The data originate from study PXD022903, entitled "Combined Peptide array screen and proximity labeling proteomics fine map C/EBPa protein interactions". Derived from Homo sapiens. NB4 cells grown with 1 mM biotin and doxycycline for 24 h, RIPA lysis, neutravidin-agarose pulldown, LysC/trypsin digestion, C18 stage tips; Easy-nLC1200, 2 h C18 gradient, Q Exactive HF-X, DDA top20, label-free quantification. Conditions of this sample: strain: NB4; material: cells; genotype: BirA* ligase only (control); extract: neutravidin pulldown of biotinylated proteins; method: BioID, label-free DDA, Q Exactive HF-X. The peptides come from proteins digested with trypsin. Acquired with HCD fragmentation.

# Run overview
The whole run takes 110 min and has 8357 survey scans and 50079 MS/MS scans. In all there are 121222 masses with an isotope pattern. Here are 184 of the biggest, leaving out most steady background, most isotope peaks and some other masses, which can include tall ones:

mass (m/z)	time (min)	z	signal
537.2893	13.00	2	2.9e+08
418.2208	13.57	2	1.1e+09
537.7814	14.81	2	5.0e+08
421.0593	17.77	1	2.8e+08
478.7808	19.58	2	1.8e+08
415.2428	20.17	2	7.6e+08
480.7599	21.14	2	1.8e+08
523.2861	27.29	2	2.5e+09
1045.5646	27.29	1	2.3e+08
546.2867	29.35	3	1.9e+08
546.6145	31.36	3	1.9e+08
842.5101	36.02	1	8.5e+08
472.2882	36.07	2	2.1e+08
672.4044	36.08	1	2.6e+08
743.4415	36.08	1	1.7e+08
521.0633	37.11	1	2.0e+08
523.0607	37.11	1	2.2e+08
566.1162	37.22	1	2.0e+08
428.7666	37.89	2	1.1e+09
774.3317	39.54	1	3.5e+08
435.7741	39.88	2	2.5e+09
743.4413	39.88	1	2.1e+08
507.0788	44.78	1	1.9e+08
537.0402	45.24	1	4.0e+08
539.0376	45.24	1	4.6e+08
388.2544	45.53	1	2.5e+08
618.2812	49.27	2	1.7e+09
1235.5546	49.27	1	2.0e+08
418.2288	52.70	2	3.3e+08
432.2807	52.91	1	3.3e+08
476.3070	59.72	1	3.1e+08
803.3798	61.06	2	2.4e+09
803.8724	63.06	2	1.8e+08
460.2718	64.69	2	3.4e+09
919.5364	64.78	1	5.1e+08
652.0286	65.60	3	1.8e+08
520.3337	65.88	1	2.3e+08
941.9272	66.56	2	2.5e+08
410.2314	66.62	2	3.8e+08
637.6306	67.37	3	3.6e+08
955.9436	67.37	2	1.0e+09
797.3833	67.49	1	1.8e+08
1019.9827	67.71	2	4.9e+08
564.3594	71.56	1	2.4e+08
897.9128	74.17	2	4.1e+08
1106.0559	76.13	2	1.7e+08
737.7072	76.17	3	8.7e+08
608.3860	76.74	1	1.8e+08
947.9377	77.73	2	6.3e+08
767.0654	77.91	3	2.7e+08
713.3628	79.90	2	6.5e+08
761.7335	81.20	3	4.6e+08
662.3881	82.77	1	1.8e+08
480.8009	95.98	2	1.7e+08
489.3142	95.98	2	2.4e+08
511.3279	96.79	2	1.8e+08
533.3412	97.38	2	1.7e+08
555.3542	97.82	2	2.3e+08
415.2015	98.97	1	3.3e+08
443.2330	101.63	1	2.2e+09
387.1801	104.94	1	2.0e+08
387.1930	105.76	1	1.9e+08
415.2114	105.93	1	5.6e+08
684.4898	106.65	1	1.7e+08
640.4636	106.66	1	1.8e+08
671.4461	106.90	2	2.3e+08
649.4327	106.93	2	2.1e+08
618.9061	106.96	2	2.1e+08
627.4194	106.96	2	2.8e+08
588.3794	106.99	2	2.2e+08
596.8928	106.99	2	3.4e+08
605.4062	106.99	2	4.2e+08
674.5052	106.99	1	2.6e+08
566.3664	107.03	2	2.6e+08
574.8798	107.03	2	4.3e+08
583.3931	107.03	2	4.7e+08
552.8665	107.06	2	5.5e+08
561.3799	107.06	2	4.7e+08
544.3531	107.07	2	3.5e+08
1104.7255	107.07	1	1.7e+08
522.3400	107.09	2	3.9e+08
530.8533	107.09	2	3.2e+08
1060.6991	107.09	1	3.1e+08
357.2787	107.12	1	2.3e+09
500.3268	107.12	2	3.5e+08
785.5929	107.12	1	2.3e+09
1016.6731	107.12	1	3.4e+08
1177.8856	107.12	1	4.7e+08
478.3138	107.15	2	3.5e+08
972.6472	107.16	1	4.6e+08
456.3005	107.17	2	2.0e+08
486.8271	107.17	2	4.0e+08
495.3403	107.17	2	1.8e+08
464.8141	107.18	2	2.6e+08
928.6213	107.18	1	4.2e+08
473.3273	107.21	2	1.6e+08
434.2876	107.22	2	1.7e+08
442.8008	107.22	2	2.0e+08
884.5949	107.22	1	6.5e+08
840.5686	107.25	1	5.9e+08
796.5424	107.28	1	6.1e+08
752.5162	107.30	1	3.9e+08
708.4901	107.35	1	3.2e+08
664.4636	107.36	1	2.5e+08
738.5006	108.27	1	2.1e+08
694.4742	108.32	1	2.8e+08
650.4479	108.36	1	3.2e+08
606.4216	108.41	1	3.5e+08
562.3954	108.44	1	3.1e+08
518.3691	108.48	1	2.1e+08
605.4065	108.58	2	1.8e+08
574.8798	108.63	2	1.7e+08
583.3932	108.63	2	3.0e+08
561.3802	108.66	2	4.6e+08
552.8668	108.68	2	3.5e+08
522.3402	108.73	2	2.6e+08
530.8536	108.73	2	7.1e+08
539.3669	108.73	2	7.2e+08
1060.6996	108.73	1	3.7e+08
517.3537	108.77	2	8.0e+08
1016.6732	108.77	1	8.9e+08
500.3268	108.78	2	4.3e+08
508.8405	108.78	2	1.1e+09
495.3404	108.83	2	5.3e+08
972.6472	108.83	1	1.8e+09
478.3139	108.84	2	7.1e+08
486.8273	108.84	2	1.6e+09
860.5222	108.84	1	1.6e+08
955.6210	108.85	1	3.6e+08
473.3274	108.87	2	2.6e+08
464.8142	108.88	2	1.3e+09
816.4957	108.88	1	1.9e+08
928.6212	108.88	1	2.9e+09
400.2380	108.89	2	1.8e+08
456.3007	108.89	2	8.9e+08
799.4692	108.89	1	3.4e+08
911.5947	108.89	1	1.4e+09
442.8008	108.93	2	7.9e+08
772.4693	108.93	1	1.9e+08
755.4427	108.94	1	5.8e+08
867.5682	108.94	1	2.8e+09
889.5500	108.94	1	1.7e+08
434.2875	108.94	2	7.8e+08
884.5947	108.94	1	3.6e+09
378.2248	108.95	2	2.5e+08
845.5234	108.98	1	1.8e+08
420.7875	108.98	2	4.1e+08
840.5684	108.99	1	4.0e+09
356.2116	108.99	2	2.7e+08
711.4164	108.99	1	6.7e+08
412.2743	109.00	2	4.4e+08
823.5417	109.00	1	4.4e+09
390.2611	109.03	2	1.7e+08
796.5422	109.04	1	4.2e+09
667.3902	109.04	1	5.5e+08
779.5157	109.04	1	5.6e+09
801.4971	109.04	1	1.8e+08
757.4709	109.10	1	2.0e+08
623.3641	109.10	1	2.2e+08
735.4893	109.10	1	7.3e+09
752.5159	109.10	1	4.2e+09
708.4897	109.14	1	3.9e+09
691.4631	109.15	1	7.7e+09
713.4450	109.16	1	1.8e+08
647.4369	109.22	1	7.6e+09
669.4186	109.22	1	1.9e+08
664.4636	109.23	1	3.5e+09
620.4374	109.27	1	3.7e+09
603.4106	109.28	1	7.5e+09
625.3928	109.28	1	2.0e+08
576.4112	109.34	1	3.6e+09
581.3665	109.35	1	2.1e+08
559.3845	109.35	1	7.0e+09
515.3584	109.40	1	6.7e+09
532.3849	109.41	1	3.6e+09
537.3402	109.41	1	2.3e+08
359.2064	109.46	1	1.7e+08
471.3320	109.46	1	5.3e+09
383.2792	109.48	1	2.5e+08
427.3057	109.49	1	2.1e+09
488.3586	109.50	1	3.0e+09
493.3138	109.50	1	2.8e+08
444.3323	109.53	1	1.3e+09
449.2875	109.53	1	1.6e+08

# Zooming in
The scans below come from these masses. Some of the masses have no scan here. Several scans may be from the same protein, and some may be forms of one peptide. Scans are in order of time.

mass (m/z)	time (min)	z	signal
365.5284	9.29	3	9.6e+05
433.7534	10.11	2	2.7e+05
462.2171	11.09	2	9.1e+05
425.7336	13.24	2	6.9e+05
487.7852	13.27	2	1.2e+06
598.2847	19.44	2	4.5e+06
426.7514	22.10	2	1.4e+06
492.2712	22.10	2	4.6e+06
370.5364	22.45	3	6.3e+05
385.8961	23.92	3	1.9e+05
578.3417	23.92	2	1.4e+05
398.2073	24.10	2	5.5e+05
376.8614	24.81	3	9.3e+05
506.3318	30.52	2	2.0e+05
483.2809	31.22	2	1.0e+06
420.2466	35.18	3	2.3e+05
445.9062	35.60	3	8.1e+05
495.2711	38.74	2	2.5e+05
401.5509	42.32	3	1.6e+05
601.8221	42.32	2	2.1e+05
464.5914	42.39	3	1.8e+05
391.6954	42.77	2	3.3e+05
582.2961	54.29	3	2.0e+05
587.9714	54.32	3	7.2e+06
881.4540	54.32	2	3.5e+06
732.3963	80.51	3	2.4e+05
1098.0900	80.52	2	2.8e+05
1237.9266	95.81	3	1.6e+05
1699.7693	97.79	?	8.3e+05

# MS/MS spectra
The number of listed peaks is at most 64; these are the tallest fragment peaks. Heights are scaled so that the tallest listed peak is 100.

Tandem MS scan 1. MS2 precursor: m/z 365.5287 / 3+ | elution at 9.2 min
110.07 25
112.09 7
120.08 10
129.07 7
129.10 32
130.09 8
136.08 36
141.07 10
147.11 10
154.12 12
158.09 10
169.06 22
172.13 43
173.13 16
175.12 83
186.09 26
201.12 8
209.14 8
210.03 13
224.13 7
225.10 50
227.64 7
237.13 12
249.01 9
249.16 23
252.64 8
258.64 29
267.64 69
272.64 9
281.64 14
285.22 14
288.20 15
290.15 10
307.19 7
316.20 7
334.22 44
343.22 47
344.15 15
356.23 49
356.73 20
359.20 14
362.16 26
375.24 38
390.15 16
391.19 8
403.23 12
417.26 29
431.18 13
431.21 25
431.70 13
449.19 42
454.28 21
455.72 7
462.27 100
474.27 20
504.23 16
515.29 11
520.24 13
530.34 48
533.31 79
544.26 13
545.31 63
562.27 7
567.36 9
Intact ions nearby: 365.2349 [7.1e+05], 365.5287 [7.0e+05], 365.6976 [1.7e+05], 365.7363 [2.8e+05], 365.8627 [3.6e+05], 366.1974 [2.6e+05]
Interpretation: SHHSLASSLR
Estimated confidence: 99%
From: Segment polarity protein dishevelled homolog DVL-3 (DVL3, Q92997)
Annotated peaks: 175.12 = y(1), 288.20 = y(2), 375.24 = y(3), 462.27 = y(4), 533.31 = y(5), 225.10 = b(2), 362.16 = b(3), 449.19 = b(4), 562.27 = b(5), 281.64 = b(5)++, 158.09 = y(1)-NH3, 515.29 = y(5)-H2O, 344.15 = b(3)-H2O, 431.18 = b(4)-H2O, 544.26 = b(5)-H2O, 272.64 = b(5)-H2O++, 110.07 = immonium H, 112.09 = immonium R-NH3

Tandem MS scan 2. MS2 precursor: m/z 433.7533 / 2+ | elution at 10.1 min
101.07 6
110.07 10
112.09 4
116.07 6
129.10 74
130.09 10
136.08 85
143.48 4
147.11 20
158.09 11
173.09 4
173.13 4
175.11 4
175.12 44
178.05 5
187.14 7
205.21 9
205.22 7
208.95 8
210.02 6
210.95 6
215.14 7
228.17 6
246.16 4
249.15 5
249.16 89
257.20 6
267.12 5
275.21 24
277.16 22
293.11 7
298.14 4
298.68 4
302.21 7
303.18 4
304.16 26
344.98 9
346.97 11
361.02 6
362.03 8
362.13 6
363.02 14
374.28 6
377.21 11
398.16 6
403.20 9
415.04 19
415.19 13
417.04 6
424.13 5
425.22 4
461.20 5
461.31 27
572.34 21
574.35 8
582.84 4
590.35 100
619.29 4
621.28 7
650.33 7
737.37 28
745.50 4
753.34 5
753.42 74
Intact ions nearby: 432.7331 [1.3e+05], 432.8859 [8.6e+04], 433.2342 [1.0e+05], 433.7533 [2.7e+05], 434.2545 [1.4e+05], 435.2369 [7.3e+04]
Interpretation: LYESVKK
Estimated confidence: 99%
From: Proliferation marker protein Ki-67 (MKI67, P46013)
Annotated peaks: 147.11 = y(1), 275.21 = y(2), 374.28 = y(3), 461.31 = y(4), 590.35 = y(5), 753.42 = y(6), 377.21 = y(6)++, 277.16 = b(2), 129.10 = y(1)-H2O, 130.09 = y(1)-NH3, 257.20 = y(2)-H2O, 572.34 = y(5)-H2O, 249.16 = a(2), 228.17 = int VK, 293.11 = int YE, 136.08 = immonium Y

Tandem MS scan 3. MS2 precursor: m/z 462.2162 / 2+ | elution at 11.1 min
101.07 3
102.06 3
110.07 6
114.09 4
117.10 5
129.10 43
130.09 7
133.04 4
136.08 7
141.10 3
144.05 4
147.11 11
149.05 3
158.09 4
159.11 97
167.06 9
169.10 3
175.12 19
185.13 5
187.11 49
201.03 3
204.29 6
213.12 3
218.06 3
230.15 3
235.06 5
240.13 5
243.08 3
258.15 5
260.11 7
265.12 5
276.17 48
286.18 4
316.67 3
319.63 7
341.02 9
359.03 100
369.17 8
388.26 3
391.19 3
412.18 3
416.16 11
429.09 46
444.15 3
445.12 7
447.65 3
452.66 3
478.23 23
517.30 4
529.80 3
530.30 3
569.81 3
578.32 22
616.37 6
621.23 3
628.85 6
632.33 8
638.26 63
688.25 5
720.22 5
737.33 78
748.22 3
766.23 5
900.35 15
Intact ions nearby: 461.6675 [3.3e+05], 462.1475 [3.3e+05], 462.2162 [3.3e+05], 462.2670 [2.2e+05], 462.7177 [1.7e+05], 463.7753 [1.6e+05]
Interpretation: SVVC[Carbamidomethyl]SDTR
Estimated confidence: 99%
From: STING ER exit protein (STEEP1, Q9H5V9)
Annotated peaks: 175.12 = y(1), 276.17 = y(2), 391.19 = y(3), 478.23 = y(4), 638.26 = y(5), 319.63 = y(5)++, 737.33 = y(6), 369.17 = y(6)++, 187.11 = b(2), 286.18 = b(3), 158.09 = y(1)-NH3, 621.23 = y(5)-NH3, 169.10 = b(2)-H2O, 159.11 = a(2), 260.11 = int VC[Carbamidomethyl], 133.04 = immonium C(cam)

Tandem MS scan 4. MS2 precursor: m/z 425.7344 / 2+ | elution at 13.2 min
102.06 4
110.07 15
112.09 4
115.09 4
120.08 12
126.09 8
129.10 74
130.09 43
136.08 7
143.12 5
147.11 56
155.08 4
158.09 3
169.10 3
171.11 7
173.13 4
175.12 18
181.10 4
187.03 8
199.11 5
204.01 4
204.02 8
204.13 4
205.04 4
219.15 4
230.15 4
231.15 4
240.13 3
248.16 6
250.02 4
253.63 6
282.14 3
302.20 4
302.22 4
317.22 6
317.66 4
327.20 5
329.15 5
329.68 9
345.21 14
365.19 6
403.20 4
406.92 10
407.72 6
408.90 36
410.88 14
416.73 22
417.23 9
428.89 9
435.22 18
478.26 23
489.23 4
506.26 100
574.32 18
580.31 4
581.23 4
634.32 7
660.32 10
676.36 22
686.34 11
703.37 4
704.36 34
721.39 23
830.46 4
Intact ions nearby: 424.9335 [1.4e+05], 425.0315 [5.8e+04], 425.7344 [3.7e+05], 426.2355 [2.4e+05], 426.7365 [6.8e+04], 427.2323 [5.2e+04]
Interpretation: RMFAPTK
Estimated confidence: 90%
From: Large ribosomal subunit protein uL4 (RPL4, P36578)
Annotated peaks: 147.11 = y(1), 248.16 = y(2), 345.21 = y(3), 435.22 = b(3), 506.26 = b(4), 253.63 = b(4)++, 704.36 = b(6), 129.10 = y(1)-H2O, 130.09 = y(1)-NH3, 230.15 = y(2)-H2O, 327.20 = y(3)-H2O, 489.23 = b(4)-NH3, 686.34 = b(6)-H2O, 478.26 = a(4), 676.36 = a(6), 416.73 = parent-H2O++, 417.23 = parent-NH3++, 169.10 = int AP, 171.11 = int PT-CO, 181.10 = int PT-H2O, 199.11 = int PT, 112.09 = immonium R-NH3, 120.08 = immonium F

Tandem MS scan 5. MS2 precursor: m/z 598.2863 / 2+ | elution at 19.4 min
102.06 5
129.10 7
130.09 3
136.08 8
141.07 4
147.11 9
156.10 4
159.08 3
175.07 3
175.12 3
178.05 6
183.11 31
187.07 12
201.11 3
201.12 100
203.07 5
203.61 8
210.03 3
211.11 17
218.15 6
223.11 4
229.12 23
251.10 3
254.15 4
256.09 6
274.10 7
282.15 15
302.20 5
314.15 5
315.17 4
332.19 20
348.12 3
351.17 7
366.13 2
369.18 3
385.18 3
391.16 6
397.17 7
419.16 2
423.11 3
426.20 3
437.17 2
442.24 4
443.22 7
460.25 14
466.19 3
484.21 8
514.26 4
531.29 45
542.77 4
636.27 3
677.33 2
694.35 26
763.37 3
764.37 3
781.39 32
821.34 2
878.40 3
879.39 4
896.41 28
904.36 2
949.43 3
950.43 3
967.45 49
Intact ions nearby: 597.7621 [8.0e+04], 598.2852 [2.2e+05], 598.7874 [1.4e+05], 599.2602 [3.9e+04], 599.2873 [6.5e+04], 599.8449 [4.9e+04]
Interpretation: EVADSYAQNAK
Estimated confidence: 99%
From: STING ER exit protein (STEEP1, Q9H5V9)
Annotated peaks: 147.11 = y(1), 218.15 = y(2), 332.19 = y(3), 460.25 = y(4), 531.29 = y(5), 694.35 = y(6), 781.39 = y(7), 896.41 = y(8), 967.45 = y(9), 229.12 = b(2), 129.10 = y(1)-H2O, 130.09 = y(1)-NH3, 315.17 = y(3)-NH3, 442.24 = y(4)-H2O, 443.22 = y(4)-NH3, 514.26 = y(5)-NH3, 677.33 = y(6)-NH3, 763.37 = y(7)-H2O, 764.37 = y(7)-NH3, 878.40 = y(8)-H2O, 879.39 = y(8)-NH3, 949.43 = y(9)-H2O, 211.11 = b(2)-H2O, 282.15 = b(3)-H2O, 397.17 = b(4)-H2O, 484.21 = b(5)-H2O, 102.06 = a(1), 201.12 = a(2), 159.08 = int AD-CO, 175.07 = int DS-CO, 187.07 = int AD, 203.07 = int DS, 223.11 = int SY-CO, 251.10 = int SY, 256.09 = int ADS-H2O, 274.10 = int ADS, 314.15 = int AQN, 348.12 = int DSY-H2O, 366.13 = int DSY, 385.18 = int AQNA, 437.17 = int ADSY, 136.08 = immonium Y, 950.43 = y(9)-H2O 13C

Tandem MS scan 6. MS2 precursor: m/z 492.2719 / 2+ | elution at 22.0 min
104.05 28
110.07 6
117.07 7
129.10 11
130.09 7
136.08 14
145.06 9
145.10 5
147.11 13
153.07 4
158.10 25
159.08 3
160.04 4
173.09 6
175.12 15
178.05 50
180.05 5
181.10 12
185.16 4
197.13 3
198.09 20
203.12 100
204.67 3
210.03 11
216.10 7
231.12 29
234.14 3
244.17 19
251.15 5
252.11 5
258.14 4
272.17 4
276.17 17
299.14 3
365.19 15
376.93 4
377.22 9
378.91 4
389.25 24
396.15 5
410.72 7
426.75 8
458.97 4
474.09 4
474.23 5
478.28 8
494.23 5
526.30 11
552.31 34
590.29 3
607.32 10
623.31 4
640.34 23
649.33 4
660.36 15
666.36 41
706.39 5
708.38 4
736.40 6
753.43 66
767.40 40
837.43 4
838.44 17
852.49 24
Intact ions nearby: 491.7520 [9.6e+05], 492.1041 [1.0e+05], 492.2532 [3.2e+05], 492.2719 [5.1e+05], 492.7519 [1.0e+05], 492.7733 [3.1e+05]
Interpretation: MVINHLEK
Estimated confidence: 99%
From: T-complex protein 1 subunit theta (CCT8, P50990)
Annotated peaks: 147.11 = y(1), 526.30 = y(4), 640.34 = y(5), 753.43 = y(6), 377.22 = y(6)++, 852.49 = y(7), 426.75 = y(7)++, 231.12 = b(2), 708.38 = b(6), 837.43 = b(7), 129.10 = y(1)-H2O, 130.09 = y(1)-NH3, 258.14 = y(2)-H2O, 623.31 = y(5)-NH3, 736.40 = y(6)-NH3, 203.12 = a(2), 365.19 = int INH, 478.28 = int INHL, 494.23 = int NHLE, 104.05 = immonium M, 110.07 = immonium H

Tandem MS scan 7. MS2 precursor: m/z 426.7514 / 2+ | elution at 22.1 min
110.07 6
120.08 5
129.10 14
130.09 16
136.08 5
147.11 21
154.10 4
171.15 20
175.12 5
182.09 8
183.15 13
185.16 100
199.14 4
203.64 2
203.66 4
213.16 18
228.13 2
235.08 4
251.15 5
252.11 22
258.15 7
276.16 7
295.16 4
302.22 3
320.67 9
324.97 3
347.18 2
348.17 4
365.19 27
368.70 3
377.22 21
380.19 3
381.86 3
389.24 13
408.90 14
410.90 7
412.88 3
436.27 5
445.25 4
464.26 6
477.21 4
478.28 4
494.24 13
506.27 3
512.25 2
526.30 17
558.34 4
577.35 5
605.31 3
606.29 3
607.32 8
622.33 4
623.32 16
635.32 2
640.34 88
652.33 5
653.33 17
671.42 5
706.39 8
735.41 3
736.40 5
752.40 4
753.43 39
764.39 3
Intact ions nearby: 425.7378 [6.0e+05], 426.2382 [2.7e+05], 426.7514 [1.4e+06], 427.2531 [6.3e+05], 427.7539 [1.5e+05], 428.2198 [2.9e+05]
Against scan 6, this peptide measures about 131.04 Da lighter. The two peak together, so the shorter may have broken off the longer in the ion source. Recurring here: scan 6's y(1), y(4), y(5), y(6) and y(6)++. Moved by the same mass: that scan's b(6) to 577.35 (b(5) here), b(7) to 706.39 (b(6) here).
Interpretation: VINHLEK
Estimated confidence: 99%
From: T-complex protein 1 subunit theta (CCT8, P50990)
Annotated peaks: 147.11 = y(1), 276.16 = y(2), 389.24 = y(3), 526.30 = y(4), 640.34 = y(5), 320.67 = y(5)++, 753.43 = y(6), 377.22 = y(6)++, 213.16 = b(2), 464.26 = b(4), 577.35 = b(5), 706.39 = b(6), 129.10 = y(1)-H2O, 130.09 = y(1)-NH3, 258.15 = y(2)-H2O, 622.33 = y(5)-H2O, 623.32 = y(5)-NH3, 735.41 = y(6)-H2O, 736.40 = y(6)-NH3, 368.70 = y(6)-NH3++, 185.16 = a(2), 436.27 = a(4), 228.13 = int IN, 251.15 = int HL, 252.11 = int NH, 365.19 = int INH, 380.19 = int HLE, 478.28 = int INHL, 494.24 = int NHLE, 110.07 = immonium H

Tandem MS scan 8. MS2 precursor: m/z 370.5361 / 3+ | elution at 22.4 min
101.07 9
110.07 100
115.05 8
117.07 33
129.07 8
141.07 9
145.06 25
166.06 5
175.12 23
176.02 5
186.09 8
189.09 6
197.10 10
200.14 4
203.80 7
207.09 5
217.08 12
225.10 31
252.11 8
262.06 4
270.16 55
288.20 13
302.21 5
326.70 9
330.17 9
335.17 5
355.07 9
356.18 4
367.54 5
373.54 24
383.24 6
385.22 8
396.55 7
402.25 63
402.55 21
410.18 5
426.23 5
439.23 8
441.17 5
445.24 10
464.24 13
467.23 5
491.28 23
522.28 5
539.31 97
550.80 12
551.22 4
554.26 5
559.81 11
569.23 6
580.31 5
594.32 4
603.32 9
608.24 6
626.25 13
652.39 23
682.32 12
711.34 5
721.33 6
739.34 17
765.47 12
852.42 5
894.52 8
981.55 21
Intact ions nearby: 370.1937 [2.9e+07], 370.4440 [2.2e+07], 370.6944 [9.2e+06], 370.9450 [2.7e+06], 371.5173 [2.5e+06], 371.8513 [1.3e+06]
Interpretation: QQSNLARHR
Estimated confidence: 80%
From: Zinc finger protein 600 (ZNF600, Q6ZNG1), if the peptide is right
Annotated peaks: 175.12 = y(1), 539.31 = y(4), 270.16 = y(4)++, 652.39 = y(5), 326.70 = y(5)++, 981.55 = y(8), 491.28 = y(8)++, 522.28 = y(4)-NH3, 441.17 = b(4)-NH3, 554.26 = b(5)-NH3, 101.07 = a(1), 110.07 = immonium H

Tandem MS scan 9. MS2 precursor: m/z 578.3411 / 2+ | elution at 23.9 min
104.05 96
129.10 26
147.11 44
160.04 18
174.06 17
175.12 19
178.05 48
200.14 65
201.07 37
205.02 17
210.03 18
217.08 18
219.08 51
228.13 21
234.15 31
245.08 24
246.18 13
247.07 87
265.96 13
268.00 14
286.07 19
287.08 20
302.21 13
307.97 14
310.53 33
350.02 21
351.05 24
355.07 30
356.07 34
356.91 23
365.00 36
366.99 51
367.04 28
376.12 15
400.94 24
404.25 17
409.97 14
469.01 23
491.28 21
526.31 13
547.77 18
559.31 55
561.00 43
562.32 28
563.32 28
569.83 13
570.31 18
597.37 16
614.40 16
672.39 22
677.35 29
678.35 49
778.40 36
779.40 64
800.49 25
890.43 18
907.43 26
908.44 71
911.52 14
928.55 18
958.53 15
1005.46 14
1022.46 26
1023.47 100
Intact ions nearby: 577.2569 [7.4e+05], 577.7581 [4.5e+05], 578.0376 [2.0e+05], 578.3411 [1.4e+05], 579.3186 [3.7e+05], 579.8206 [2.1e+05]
Interpretation: NIQKLPVESK
Estimated confidence: 99%
From: Proliferation marker protein Ki-67 (MKI67, P46013)
Annotated peaks: 147.11 = y(1), 234.15 = y(2), 559.31 = y(5), 672.39 = y(6), 800.49 = y(7), 928.55 = y(8), 228.13 = b(2), 597.37 = b(5), 129.10 = y(1)-H2O, 911.52 = y(8)-NH3, 200.14 = a(2), 569.83 = parent-NH3++
Probable second peptide in the scan: MDETDASSAVK [z=2] - 246.18 = y(2), 247.07 = b(2), 376.12 = b(3), 404.25 = y(4), 491.28 = y(5), 562.32 = y(6), 677.35 = y(7), 778.40 = y(8), 907.43 = y(9), 1022.46 = y(10)

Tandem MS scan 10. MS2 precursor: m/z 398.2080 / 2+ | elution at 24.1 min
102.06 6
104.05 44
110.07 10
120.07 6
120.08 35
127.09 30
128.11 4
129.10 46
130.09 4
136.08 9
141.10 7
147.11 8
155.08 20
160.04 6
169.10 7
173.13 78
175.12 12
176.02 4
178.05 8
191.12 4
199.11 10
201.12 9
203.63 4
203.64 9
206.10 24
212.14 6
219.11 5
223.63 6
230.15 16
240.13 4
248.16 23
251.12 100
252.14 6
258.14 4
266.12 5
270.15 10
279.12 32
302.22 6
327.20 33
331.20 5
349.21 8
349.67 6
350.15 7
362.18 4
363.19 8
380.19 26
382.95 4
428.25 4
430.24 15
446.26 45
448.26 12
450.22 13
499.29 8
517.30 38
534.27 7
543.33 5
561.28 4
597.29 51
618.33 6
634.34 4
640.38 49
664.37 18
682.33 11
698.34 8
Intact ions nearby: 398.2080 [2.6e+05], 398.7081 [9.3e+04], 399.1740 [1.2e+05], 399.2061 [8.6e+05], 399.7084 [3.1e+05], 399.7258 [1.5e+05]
Interpretation: MFAPTKT
Estimated confidence: 99%
From: Large ribosomal subunit protein uL4 (RPL4, P36578)
Annotated peaks: 120.07 = y(1), 248.16 = y(2), 349.21 = y(3), 446.26 = y(4), 223.63 = y(4)++, 517.30 = y(5), 664.37 = y(6), 279.12 = b(2), 350.15 = b(3), 102.06 = y(1)-H2O, 230.15 = y(2)-H2O, 331.20 = y(3)-H2O, 428.25 = y(4)-H2O, 499.29 = y(5)-H2O, 251.12 = a(2), 252.14 = int APT-H2O, 270.15 = int APT, 327.20 = int PTK, 104.05 = immonium M, 120.08 = immonium F

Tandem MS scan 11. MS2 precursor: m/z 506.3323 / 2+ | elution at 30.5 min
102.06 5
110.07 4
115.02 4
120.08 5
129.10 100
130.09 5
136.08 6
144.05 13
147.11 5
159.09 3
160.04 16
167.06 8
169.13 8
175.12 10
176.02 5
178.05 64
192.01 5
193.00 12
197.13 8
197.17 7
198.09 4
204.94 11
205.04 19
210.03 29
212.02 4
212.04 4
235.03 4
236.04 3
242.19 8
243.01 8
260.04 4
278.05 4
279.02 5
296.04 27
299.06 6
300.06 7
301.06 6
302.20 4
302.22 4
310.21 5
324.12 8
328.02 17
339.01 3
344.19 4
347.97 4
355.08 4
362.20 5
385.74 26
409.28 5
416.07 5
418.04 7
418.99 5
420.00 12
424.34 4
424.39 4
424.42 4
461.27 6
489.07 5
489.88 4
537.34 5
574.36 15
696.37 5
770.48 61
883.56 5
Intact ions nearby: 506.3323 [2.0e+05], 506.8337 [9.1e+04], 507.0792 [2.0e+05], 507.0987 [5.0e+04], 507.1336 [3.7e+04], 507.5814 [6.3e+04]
Interpretation: KIPVLVQSK
Estimated confidence: 99%
From: GTP-binding protein 1 (GTPBP1, O00178)
Annotated peaks: 147.11 = y(1), 362.20 = y(3), 461.27 = y(4), 574.36 = y(5), 770.48 = y(7), 385.74 = y(7)++, 883.56 = y(8), 242.19 = b(2), 129.10 = y(1)-H2O, 130.09 = y(1)-NH3, 344.19 = y(3)-H2O, 310.21 = int IPV, 409.28 = int PVLV, 537.34 = int PVLVQ

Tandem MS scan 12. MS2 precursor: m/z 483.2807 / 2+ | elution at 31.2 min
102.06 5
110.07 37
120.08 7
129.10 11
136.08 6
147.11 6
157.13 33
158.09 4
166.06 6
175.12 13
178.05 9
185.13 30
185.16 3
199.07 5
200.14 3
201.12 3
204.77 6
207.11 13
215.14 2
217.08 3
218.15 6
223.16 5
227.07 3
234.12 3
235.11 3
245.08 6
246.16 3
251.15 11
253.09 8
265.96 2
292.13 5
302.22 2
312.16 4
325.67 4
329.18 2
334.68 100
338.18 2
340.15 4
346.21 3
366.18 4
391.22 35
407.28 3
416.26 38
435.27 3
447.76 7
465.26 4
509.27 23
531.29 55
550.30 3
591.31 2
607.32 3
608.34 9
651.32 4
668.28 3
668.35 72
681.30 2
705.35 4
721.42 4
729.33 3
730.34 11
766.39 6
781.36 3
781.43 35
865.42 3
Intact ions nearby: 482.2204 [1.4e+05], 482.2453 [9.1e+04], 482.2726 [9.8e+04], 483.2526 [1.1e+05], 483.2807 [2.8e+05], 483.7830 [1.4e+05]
Interpretation: ALIHDGLAR
Estimated confidence: 99%
From: Small ribosomal subunit protein eS12 (RPS12, P25398)
Annotated peaks: 175.12 = y(1), 246.16 = y(2), 416.26 = y(4), 531.29 = y(5), 668.35 = y(6), 334.68 = y(6)++, 781.43 = y(7), 391.22 = y(7)++, 447.76 = y(8)++, 185.13 = b(2), 435.27 = b(4), 550.30 = b(5), 607.32 = b(6), 158.09 = y(1)-NH3, 651.32 = y(6)-NH3, 325.67 = y(6)-H2O++, 157.13 = a(2), 407.28 = a(4), 223.16 = int IH-CO, 251.15 = int IH, 253.09 = int HD, 366.18 = int IHD, 110.07 = immonium H

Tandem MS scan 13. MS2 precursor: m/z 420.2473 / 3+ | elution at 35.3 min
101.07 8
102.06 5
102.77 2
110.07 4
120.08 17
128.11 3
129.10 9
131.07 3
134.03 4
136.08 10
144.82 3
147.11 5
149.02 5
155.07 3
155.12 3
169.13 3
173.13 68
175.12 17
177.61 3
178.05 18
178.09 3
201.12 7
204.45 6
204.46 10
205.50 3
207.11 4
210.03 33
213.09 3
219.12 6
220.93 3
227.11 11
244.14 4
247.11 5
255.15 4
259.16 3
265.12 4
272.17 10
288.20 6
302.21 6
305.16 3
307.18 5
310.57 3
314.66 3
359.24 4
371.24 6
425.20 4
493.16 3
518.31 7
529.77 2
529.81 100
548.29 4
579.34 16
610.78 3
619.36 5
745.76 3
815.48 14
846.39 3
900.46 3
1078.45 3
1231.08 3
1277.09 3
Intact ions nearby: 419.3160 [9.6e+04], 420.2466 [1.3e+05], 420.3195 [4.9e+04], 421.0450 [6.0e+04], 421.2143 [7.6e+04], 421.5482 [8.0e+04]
Interpretation: TVSRPVTFVPR
Estimated confidence: 99%
Annotated peaks: 175.12 = y(1), 272.17 = y(2), 371.24 = y(3), 518.31 = y(4), 619.36 = y(5), 815.48 = y(7), 529.81 = y(9)++, 579.34 = y(10)++, 201.12 = b(2), 255.15 = y(2)-NH3, 177.61 = y(3)-NH3++, 173.13 = a(2), 244.14 = int SR, 120.08 = immonium F

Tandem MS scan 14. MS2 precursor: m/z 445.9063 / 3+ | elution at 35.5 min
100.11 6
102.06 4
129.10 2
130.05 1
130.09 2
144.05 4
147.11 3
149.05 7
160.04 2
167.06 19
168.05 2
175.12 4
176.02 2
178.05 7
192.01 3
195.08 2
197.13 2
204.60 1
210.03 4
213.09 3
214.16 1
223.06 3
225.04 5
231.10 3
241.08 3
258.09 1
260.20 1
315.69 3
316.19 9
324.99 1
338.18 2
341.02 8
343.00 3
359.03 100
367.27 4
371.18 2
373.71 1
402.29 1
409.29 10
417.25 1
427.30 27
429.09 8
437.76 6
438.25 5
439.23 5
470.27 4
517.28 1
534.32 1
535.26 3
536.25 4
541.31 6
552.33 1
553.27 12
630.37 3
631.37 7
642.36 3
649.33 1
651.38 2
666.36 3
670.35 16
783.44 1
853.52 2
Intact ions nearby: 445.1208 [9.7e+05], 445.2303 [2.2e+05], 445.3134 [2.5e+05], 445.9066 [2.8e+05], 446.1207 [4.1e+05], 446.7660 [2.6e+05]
Interpretation: ARLEGE[Methyl]INTYR
Estimated confidence: 30%
Alternative assignments: ARLE[Methyl]GEINTYR 25%; AR[Methyl]LEGEINTYR 20%
Too few site-determining ions to place the modification firmly.
From: Keratin, type I cuticular Ha2 (KRT32, Q14532) (or a close relative), a common contaminant, if the peptide is right
Annotated peaks, taking the likeliest candidate: 175.12 = y(1), 338.18 = y(2), 439.23 = y(3), 553.27 = y(4), 666.36 = y(5), 470.27 = b(4), 670.35 = b(6), 783.44 = b(7), 535.26 = y(4)-H2O, 536.25 = y(4)-NH3, 649.33 = y(5)-NH3, 642.36 = a(6), 102.06 = immonium E

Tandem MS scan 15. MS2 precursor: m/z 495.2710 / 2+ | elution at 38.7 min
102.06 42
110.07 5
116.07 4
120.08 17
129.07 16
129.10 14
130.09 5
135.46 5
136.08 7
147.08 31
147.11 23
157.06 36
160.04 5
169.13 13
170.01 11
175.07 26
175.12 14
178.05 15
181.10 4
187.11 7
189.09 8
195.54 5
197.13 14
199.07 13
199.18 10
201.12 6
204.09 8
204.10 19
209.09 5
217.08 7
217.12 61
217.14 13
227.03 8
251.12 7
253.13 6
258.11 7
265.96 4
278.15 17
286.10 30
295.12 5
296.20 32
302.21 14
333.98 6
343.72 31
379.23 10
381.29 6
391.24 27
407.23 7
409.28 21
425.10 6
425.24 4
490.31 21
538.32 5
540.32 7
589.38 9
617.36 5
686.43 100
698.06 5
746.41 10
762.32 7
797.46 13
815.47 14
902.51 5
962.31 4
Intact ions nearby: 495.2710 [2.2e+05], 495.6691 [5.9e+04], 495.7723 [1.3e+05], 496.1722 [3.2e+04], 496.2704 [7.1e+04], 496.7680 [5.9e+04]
Interpretation: SSEPVVIMK
Estimated confidence: 99%
From: Proliferation marker protein Ki-67 (MKI67, P46013)
Annotated peaks: 147.11 = y(1), 278.15 = y(2), 391.24 = y(3), 490.31 = y(4), 589.38 = y(5), 686.43 = y(6), 343.72 = y(6)++, 815.47 = y(7), 902.51 = y(8), 175.07 = b(2), 129.10 = y(1)-H2O, 130.09 = y(1)-NH3, 797.46 = y(7)-H2O, 157.06 = b(2)-H2O, 286.10 = b(3)-H2O, 147.08 = a(2), 169.13 = int PV-CO, 189.09 = int SE-CO, 197.13 = int PV, 199.07 = int SE-H2O, 217.08 = int SE, 296.20 = int PVV, 409.28 = int PVVI, 425.24 = int EPVV, 540.32 = int PVVIM, 102.06 = immonium E

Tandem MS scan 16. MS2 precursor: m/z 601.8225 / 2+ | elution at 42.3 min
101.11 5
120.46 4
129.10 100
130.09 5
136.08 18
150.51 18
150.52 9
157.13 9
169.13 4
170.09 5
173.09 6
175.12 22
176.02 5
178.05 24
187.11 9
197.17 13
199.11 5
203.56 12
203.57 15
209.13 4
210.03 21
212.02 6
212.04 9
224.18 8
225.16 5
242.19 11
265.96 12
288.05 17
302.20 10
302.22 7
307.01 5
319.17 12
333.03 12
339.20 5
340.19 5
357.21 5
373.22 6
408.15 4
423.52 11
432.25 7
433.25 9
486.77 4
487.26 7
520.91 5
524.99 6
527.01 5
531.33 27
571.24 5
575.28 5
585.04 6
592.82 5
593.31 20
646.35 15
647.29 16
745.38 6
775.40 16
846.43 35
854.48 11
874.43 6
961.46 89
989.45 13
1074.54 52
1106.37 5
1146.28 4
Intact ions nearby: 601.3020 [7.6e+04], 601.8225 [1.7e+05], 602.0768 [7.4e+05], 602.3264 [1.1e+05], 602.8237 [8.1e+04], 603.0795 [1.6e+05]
Interpretation: KLDAEDVIGSR
Estimated confidence: 99%
From: Proliferation marker protein Ki-67 (MKI67, P46013)
Annotated peaks: 175.12 = y(1), 319.17 = y(3), 432.25 = y(4), 531.33 = y(5), 646.35 = y(6), 775.40 = y(7), 846.43 = y(8), 961.46 = y(9), 1074.54 = y(10), 242.19 = b(2), 357.21 = b(3), 224.18 = b(2)-H2O, 225.16 = b(2)-NH3, 339.20 = b(3)-H2O, 340.19 = b(3)-NH3, 101.11 = a(1), 592.82 = parent-H2O++, 593.31 = parent-NH3++

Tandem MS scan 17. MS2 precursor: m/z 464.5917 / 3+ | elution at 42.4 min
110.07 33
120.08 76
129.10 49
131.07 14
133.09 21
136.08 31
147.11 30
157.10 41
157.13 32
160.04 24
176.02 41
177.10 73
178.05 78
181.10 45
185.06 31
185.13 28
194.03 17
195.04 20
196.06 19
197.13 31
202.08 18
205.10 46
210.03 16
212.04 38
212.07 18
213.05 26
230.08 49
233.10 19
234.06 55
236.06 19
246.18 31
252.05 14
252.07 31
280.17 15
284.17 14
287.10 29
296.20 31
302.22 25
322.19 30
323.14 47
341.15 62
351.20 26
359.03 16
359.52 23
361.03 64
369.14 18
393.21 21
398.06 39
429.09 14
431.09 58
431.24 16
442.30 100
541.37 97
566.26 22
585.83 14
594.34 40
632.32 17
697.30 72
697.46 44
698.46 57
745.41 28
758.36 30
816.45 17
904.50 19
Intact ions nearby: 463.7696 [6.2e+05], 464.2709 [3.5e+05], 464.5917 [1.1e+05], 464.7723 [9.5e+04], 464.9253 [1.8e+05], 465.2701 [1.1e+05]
Interpretation: GFQRPVYLFHK
Estimated confidence: 90%
From: 7SK snRNA methylphosphate capping enzyme (MEPCE, Q7L2J0)
Annotated peaks: 147.11 = y(1), 284.17 = y(2), 431.24 = y(3), 594.34 = y(9)++, 205.10 = b(2), 129.10 = y(1)-H2O, 585.83 = y(9)-NH3++, 177.10 = a(2), 110.07 = immonium H, 120.08 = immonium F, 136.08 = immonium Y
Probable second peptide in the scan: DNGVVPVVK [z=2] - 230.08 = b(2), 246.18 = y(2), 287.10 = b(3), 442.30 = y(4), 541.37 = y(5), 697.46 = y(7)

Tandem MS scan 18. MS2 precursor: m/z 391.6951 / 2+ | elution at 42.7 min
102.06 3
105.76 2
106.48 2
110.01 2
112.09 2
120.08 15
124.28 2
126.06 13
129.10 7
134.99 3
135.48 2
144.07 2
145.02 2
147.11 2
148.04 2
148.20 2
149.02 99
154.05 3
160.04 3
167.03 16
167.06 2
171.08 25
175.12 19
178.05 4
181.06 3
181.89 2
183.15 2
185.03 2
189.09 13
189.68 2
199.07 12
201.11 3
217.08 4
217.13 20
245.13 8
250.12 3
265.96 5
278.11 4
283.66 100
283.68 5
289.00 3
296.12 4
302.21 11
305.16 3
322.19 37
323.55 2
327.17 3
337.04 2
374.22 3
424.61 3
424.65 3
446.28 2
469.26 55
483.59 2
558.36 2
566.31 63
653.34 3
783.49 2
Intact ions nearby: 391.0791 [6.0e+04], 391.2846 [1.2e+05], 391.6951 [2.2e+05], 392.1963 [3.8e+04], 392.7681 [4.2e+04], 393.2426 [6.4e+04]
Interpretation: not identified

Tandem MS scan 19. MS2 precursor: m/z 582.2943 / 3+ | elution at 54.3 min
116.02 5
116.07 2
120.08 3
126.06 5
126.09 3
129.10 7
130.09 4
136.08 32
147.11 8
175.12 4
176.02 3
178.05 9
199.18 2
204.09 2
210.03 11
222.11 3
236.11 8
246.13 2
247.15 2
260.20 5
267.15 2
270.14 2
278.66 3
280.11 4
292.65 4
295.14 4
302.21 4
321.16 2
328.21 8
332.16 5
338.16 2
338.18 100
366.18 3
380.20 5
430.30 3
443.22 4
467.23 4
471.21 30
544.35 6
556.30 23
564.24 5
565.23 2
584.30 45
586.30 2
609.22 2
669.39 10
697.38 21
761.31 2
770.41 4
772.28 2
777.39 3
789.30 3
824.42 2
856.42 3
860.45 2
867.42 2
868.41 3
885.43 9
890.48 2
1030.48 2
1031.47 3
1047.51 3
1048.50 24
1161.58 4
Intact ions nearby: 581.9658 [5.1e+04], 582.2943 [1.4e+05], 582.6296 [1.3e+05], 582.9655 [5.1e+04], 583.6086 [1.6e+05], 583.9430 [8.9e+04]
Interpretation: RGPC[Carbamidomethyl]IIYN[Ammonia-loss]EDNGIIK
Estimated confidence: 75%
From: Large ribosomal subunit protein uL4 (RPL4, P36578), if the peptide is right
Annotated peaks: 147.11 = y(1), 260.20 = y(2), 430.30 = y(4), 544.35 = y(5), 885.43 = y(8), 443.22 = y(8)++, 1048.50 = y(9), 1161.58 = y(10), 471.21 = b(4), 236.11 = b(4)++, 584.30 = b(5), 292.65 = b(5)++, 697.38 = b(6), 860.45 = b(7), 129.10 = y(1)-H2O, 130.09 = y(1)-NH3, 770.41 = y(7)-H2O, 867.42 = y(8)-H2O, 868.41 = y(8)-NH3, 1030.48 = y(9)-H2O, 1031.47 = y(9)-NH3, 556.30 = a(5), 669.39 = a(6), 136.08 = immonium Y

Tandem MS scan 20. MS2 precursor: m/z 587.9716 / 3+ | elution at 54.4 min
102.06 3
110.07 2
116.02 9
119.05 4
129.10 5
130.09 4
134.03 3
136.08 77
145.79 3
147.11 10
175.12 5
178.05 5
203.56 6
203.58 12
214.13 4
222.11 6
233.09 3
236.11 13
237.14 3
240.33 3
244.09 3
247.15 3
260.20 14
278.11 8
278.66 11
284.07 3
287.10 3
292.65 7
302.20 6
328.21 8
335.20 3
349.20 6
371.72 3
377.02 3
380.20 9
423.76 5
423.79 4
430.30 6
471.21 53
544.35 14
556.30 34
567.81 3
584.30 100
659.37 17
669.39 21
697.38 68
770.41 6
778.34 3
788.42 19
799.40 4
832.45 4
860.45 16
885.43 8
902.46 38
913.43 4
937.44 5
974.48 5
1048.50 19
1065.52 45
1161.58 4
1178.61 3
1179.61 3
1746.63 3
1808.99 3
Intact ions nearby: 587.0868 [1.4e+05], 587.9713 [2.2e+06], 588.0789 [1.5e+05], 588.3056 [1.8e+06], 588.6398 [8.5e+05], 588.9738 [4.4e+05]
Interpretation: RGPC[Carbamidomethyl]IIYNEDNGIIK
Estimated confidence: 99%
From: Large ribosomal subunit protein uL4 (RPL4, P36578)
Annotated peaks: 147.11 = y(1), 260.20 = y(2), 430.30 = y(4), 544.35 = y(5), 659.37 = y(6), 788.42 = y(7), 902.46 = y(8), 1065.52 = y(9), 1178.61 = y(10), 214.13 = b(2), 471.21 = b(4), 236.11 = b(4)++, 584.30 = b(5), 292.65 = b(5)++, 697.38 = b(6), 349.20 = b(6)++, 860.45 = b(7), 974.48 = b(8), 129.10 = y(1)-H2O, 130.09 = y(1)-NH3, 770.41 = y(7)-H2O, 885.43 = y(8)-NH3, 1048.50 = y(9)-NH3, 1161.58 = y(10)-NH3, 799.40 = b(14)-H2O++, 556.30 = a(5), 669.39 = a(6), 832.45 = a(7), 244.09 = int NE, 278.11 = int YN, 287.10 = int DNG, 102.06 = immonium E, 136.08 = immonium Y, 1179.61 = y(10) 13C

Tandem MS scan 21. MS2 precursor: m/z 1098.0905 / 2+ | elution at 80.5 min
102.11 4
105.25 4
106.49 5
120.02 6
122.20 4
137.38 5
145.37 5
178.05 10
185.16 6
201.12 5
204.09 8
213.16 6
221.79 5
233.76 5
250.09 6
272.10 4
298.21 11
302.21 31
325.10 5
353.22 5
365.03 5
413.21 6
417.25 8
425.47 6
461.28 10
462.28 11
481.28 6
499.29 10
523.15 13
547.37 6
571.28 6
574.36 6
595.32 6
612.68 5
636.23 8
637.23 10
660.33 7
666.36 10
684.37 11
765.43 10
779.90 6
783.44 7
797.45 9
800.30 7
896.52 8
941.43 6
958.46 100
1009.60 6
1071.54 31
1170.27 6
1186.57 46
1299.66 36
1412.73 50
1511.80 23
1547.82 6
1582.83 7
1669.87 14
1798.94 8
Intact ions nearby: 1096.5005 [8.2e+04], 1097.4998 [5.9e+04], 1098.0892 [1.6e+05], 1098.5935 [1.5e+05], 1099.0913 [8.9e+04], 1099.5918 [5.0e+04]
Interpretation: LVGQGASAVLLDLPNSGGEAQAK
Estimated confidence: 99%
From: 3-hydroxyacyl-CoA dehydrogenase type-2 (HSD17B10, Q99714)
Annotated peaks: 417.25 = y(4), 660.33 = y(7), 958.46 = y(10), 1071.54 = y(11), 1186.57 = y(12), 1299.66 = y(13), 1412.73 = y(14), 1511.80 = y(15), 1582.83 = y(16), 1669.87 = y(17), 213.16 = b(2), 684.37 = b(8), 783.44 = b(9), 896.52 = b(10), 1009.60 = b(11), 201.12 = y(2)-NH3, 941.43 = y(10)-NH3, 595.32 = b(7)-H2O, 666.36 = b(8)-H2O, 765.43 = b(9)-H2O, 185.16 = a(2)

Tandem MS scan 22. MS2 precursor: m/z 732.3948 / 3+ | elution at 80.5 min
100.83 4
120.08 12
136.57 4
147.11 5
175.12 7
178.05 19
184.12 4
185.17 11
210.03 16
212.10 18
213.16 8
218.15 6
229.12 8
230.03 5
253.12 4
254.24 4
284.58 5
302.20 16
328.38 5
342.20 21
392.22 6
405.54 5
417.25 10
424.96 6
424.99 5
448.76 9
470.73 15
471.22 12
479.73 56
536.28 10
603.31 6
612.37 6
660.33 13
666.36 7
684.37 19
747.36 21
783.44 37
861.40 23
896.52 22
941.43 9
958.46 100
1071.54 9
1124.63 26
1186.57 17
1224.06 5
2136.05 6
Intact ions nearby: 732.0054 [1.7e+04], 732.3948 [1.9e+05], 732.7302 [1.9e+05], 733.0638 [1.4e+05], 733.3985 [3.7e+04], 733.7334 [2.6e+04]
Same neutral mass as scan 21, in a different charge state and at about the same time. The peaks in common include that scan's b(8), b(9), b(10), y(4), y(7), y(10), y(11) and y(12).
Interpretation: LVGQGASAVLLDLPNSGGEAQAK
Estimated confidence: 99%
From: 3-hydroxyacyl-CoA dehydrogenase type-2 (HSD17B10, Q99714)
Annotated peaks: 147.11 = y(1), 218.15 = y(2), 417.25 = y(4), 603.31 = y(6), 660.33 = y(7), 747.36 = y(8), 861.40 = y(9), 958.46 = y(10), 479.73 = y(10)++, 1071.54 = y(11), 536.28 = y(11)++, 1186.57 = y(12), 213.16 = b(2), 684.37 = b(8), 783.44 = b(9), 896.52 = b(10), 1124.63 = b(12), 941.43 = y(10)-NH3, 470.73 = y(10)-H2O++, 471.22 = y(10)-NH3++, 666.36 = b(8)-H2O, 185.17 = a(2), 212.10 = int PN, 229.12 = int LD, 342.20 = int LLD

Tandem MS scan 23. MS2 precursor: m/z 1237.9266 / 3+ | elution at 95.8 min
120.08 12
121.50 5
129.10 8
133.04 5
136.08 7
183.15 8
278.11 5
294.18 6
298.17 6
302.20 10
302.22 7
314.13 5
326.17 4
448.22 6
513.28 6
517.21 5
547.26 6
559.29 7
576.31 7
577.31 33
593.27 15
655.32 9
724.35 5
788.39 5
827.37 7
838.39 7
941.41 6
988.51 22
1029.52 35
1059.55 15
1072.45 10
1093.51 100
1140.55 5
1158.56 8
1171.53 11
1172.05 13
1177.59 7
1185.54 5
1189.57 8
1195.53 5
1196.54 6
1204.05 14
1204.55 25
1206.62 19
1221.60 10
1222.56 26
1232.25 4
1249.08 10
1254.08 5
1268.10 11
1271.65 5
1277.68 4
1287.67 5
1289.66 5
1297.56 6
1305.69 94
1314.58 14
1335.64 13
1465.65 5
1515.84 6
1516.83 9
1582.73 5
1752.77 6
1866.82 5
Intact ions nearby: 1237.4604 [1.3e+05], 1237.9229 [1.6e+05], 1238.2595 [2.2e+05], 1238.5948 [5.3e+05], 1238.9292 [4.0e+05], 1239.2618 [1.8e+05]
Interpretation: KIGYNPDTVAFVPISGWNGDNMLEPSANM[Oxidation]PWFK
Estimated confidence: 99%
From: Elongation factor 1-alpha 1 (EEF1A1, P68104) (or a close relative)
Annotated peaks: 294.18 = y(2), 577.31 = y(4), 724.35 = y(5), 838.39 = y(6), 1093.51 = y(9), 547.26 = y(9)++, 1222.56 = y(10), 1335.64 = y(11), 1752.77 = y(15), 1866.82 = y(16), 1204.05 = y(21)++, 576.31 = b(5), 788.39 = b(7), 988.51 = b(9), 1059.55 = b(10), 1206.62 = b(11), 1305.69 = b(12), 129.10 = y(1)-H2O, 1029.52 = y(9)-CH4SO, 1158.56 = y(10)-CH4SO, 1204.55 = y(10)-H2O, 1271.65 = y(11)-CH4SO, 1172.05 = y(21)-CH4SO++, 1195.53 = y(21)-NH3++, 559.29 = b(5)-NH3, 1287.67 = b(12)-H2O, 1232.25 = parent-NH3+++, 278.11 = int YN, 298.17 = int PIS, 314.13 = int PDT, 448.22 = int IGYN, 517.21 = int PSANM[Oxidation], 655.32 = int PISGWN, 120.08 = immonium F, 136.08 = immonium Y

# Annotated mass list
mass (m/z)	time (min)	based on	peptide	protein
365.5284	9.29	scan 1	SHHSLASSLR	DVL3
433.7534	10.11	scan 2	LYESVKK	MKI67
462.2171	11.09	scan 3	SVVC[Carbamidomethyl]SDTR	STEEP1
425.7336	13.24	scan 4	RMFAPTK	RPL4
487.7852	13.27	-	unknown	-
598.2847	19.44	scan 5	EVADSYAQNAK	STEEP1
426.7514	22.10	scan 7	VINHLEK	CCT8
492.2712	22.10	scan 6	MVINHLEK	CCT8
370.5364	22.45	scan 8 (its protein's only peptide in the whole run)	QQSNLARHR (uncertain)	ZNF600, if the peptide is right (rests on one peptide)
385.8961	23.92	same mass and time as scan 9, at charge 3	NIQKLPVESK	MKI67
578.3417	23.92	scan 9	NIQKLPVESK	MKI67
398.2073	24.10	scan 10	MFAPTKT	RPL4
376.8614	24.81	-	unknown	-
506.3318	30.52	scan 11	KIPVLVQSK	GTPBP1
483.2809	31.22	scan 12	ALIHDGLAR	RPS12
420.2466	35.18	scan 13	TVSRPVTFVPR	-
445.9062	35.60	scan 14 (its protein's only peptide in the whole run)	ARLEGE[Methyl]INTYR (only a guess)	KRT32 (or a close relative), a contaminant, if the peptide is right (rests on one peptide)
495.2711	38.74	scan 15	SSEPVVIMK	MKI67
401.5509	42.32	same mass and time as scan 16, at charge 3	KLDAEDVIGSR	MKI67
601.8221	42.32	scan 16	KLDAEDVIGSR	MKI67
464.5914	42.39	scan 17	GFQRPVYLFHK	MEPCE
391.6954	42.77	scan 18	unknown	-
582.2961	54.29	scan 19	RGPC[Carbamidomethyl]IIYN[Ammonia-loss]EDNGIIK (uncertain)	RPL4, if the peptide is right
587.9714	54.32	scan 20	RGPC[Carbamidomethyl]IIYNEDNGIIK	RPL4
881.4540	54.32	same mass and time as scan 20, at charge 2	RGPC[Carbamidomethyl]IIYNEDNGIIK	RPL4
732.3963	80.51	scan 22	LVGQGASAVLLDLPNSGGEAQAK	HSD17B10
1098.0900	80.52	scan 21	LVGQGASAVLLDLPNSGGEAQAK	HSD17B10
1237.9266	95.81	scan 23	KIGYNPDTVAFVPISGWNGDNMLEPSANM[Oxidation]PWFK	EEF1A1 (or a close relative)
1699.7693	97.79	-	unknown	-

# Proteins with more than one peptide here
- Scans 2, 9, 15 and 16: 4 peptides of Proliferation marker protein Ki-67 (MKI67, P46013). These scans cover residues 240-246, 883-892, 2892-2902 and 3041-3049 of its 3256 residues.
- Scans 3 and 5: 2 peptides of STING ER exit protein (STEEP1, Q9H5V9). These scans cover residues 8-15 and 173-183 of its 222 residues.
- Scans 4, 10 and 20: 3 peptides of Large ribosomal subunit protein uL4 (RPL4, P36578). These scans cover residues 100-107 and 205-219 of its 427 residues. Scan 19 may belong here too.
- Scans 6 and 7: 2 peptides of T-complex protein 1 subunit theta (CCT8, P50990). These scans cover residues 55-62 of its 548 residues.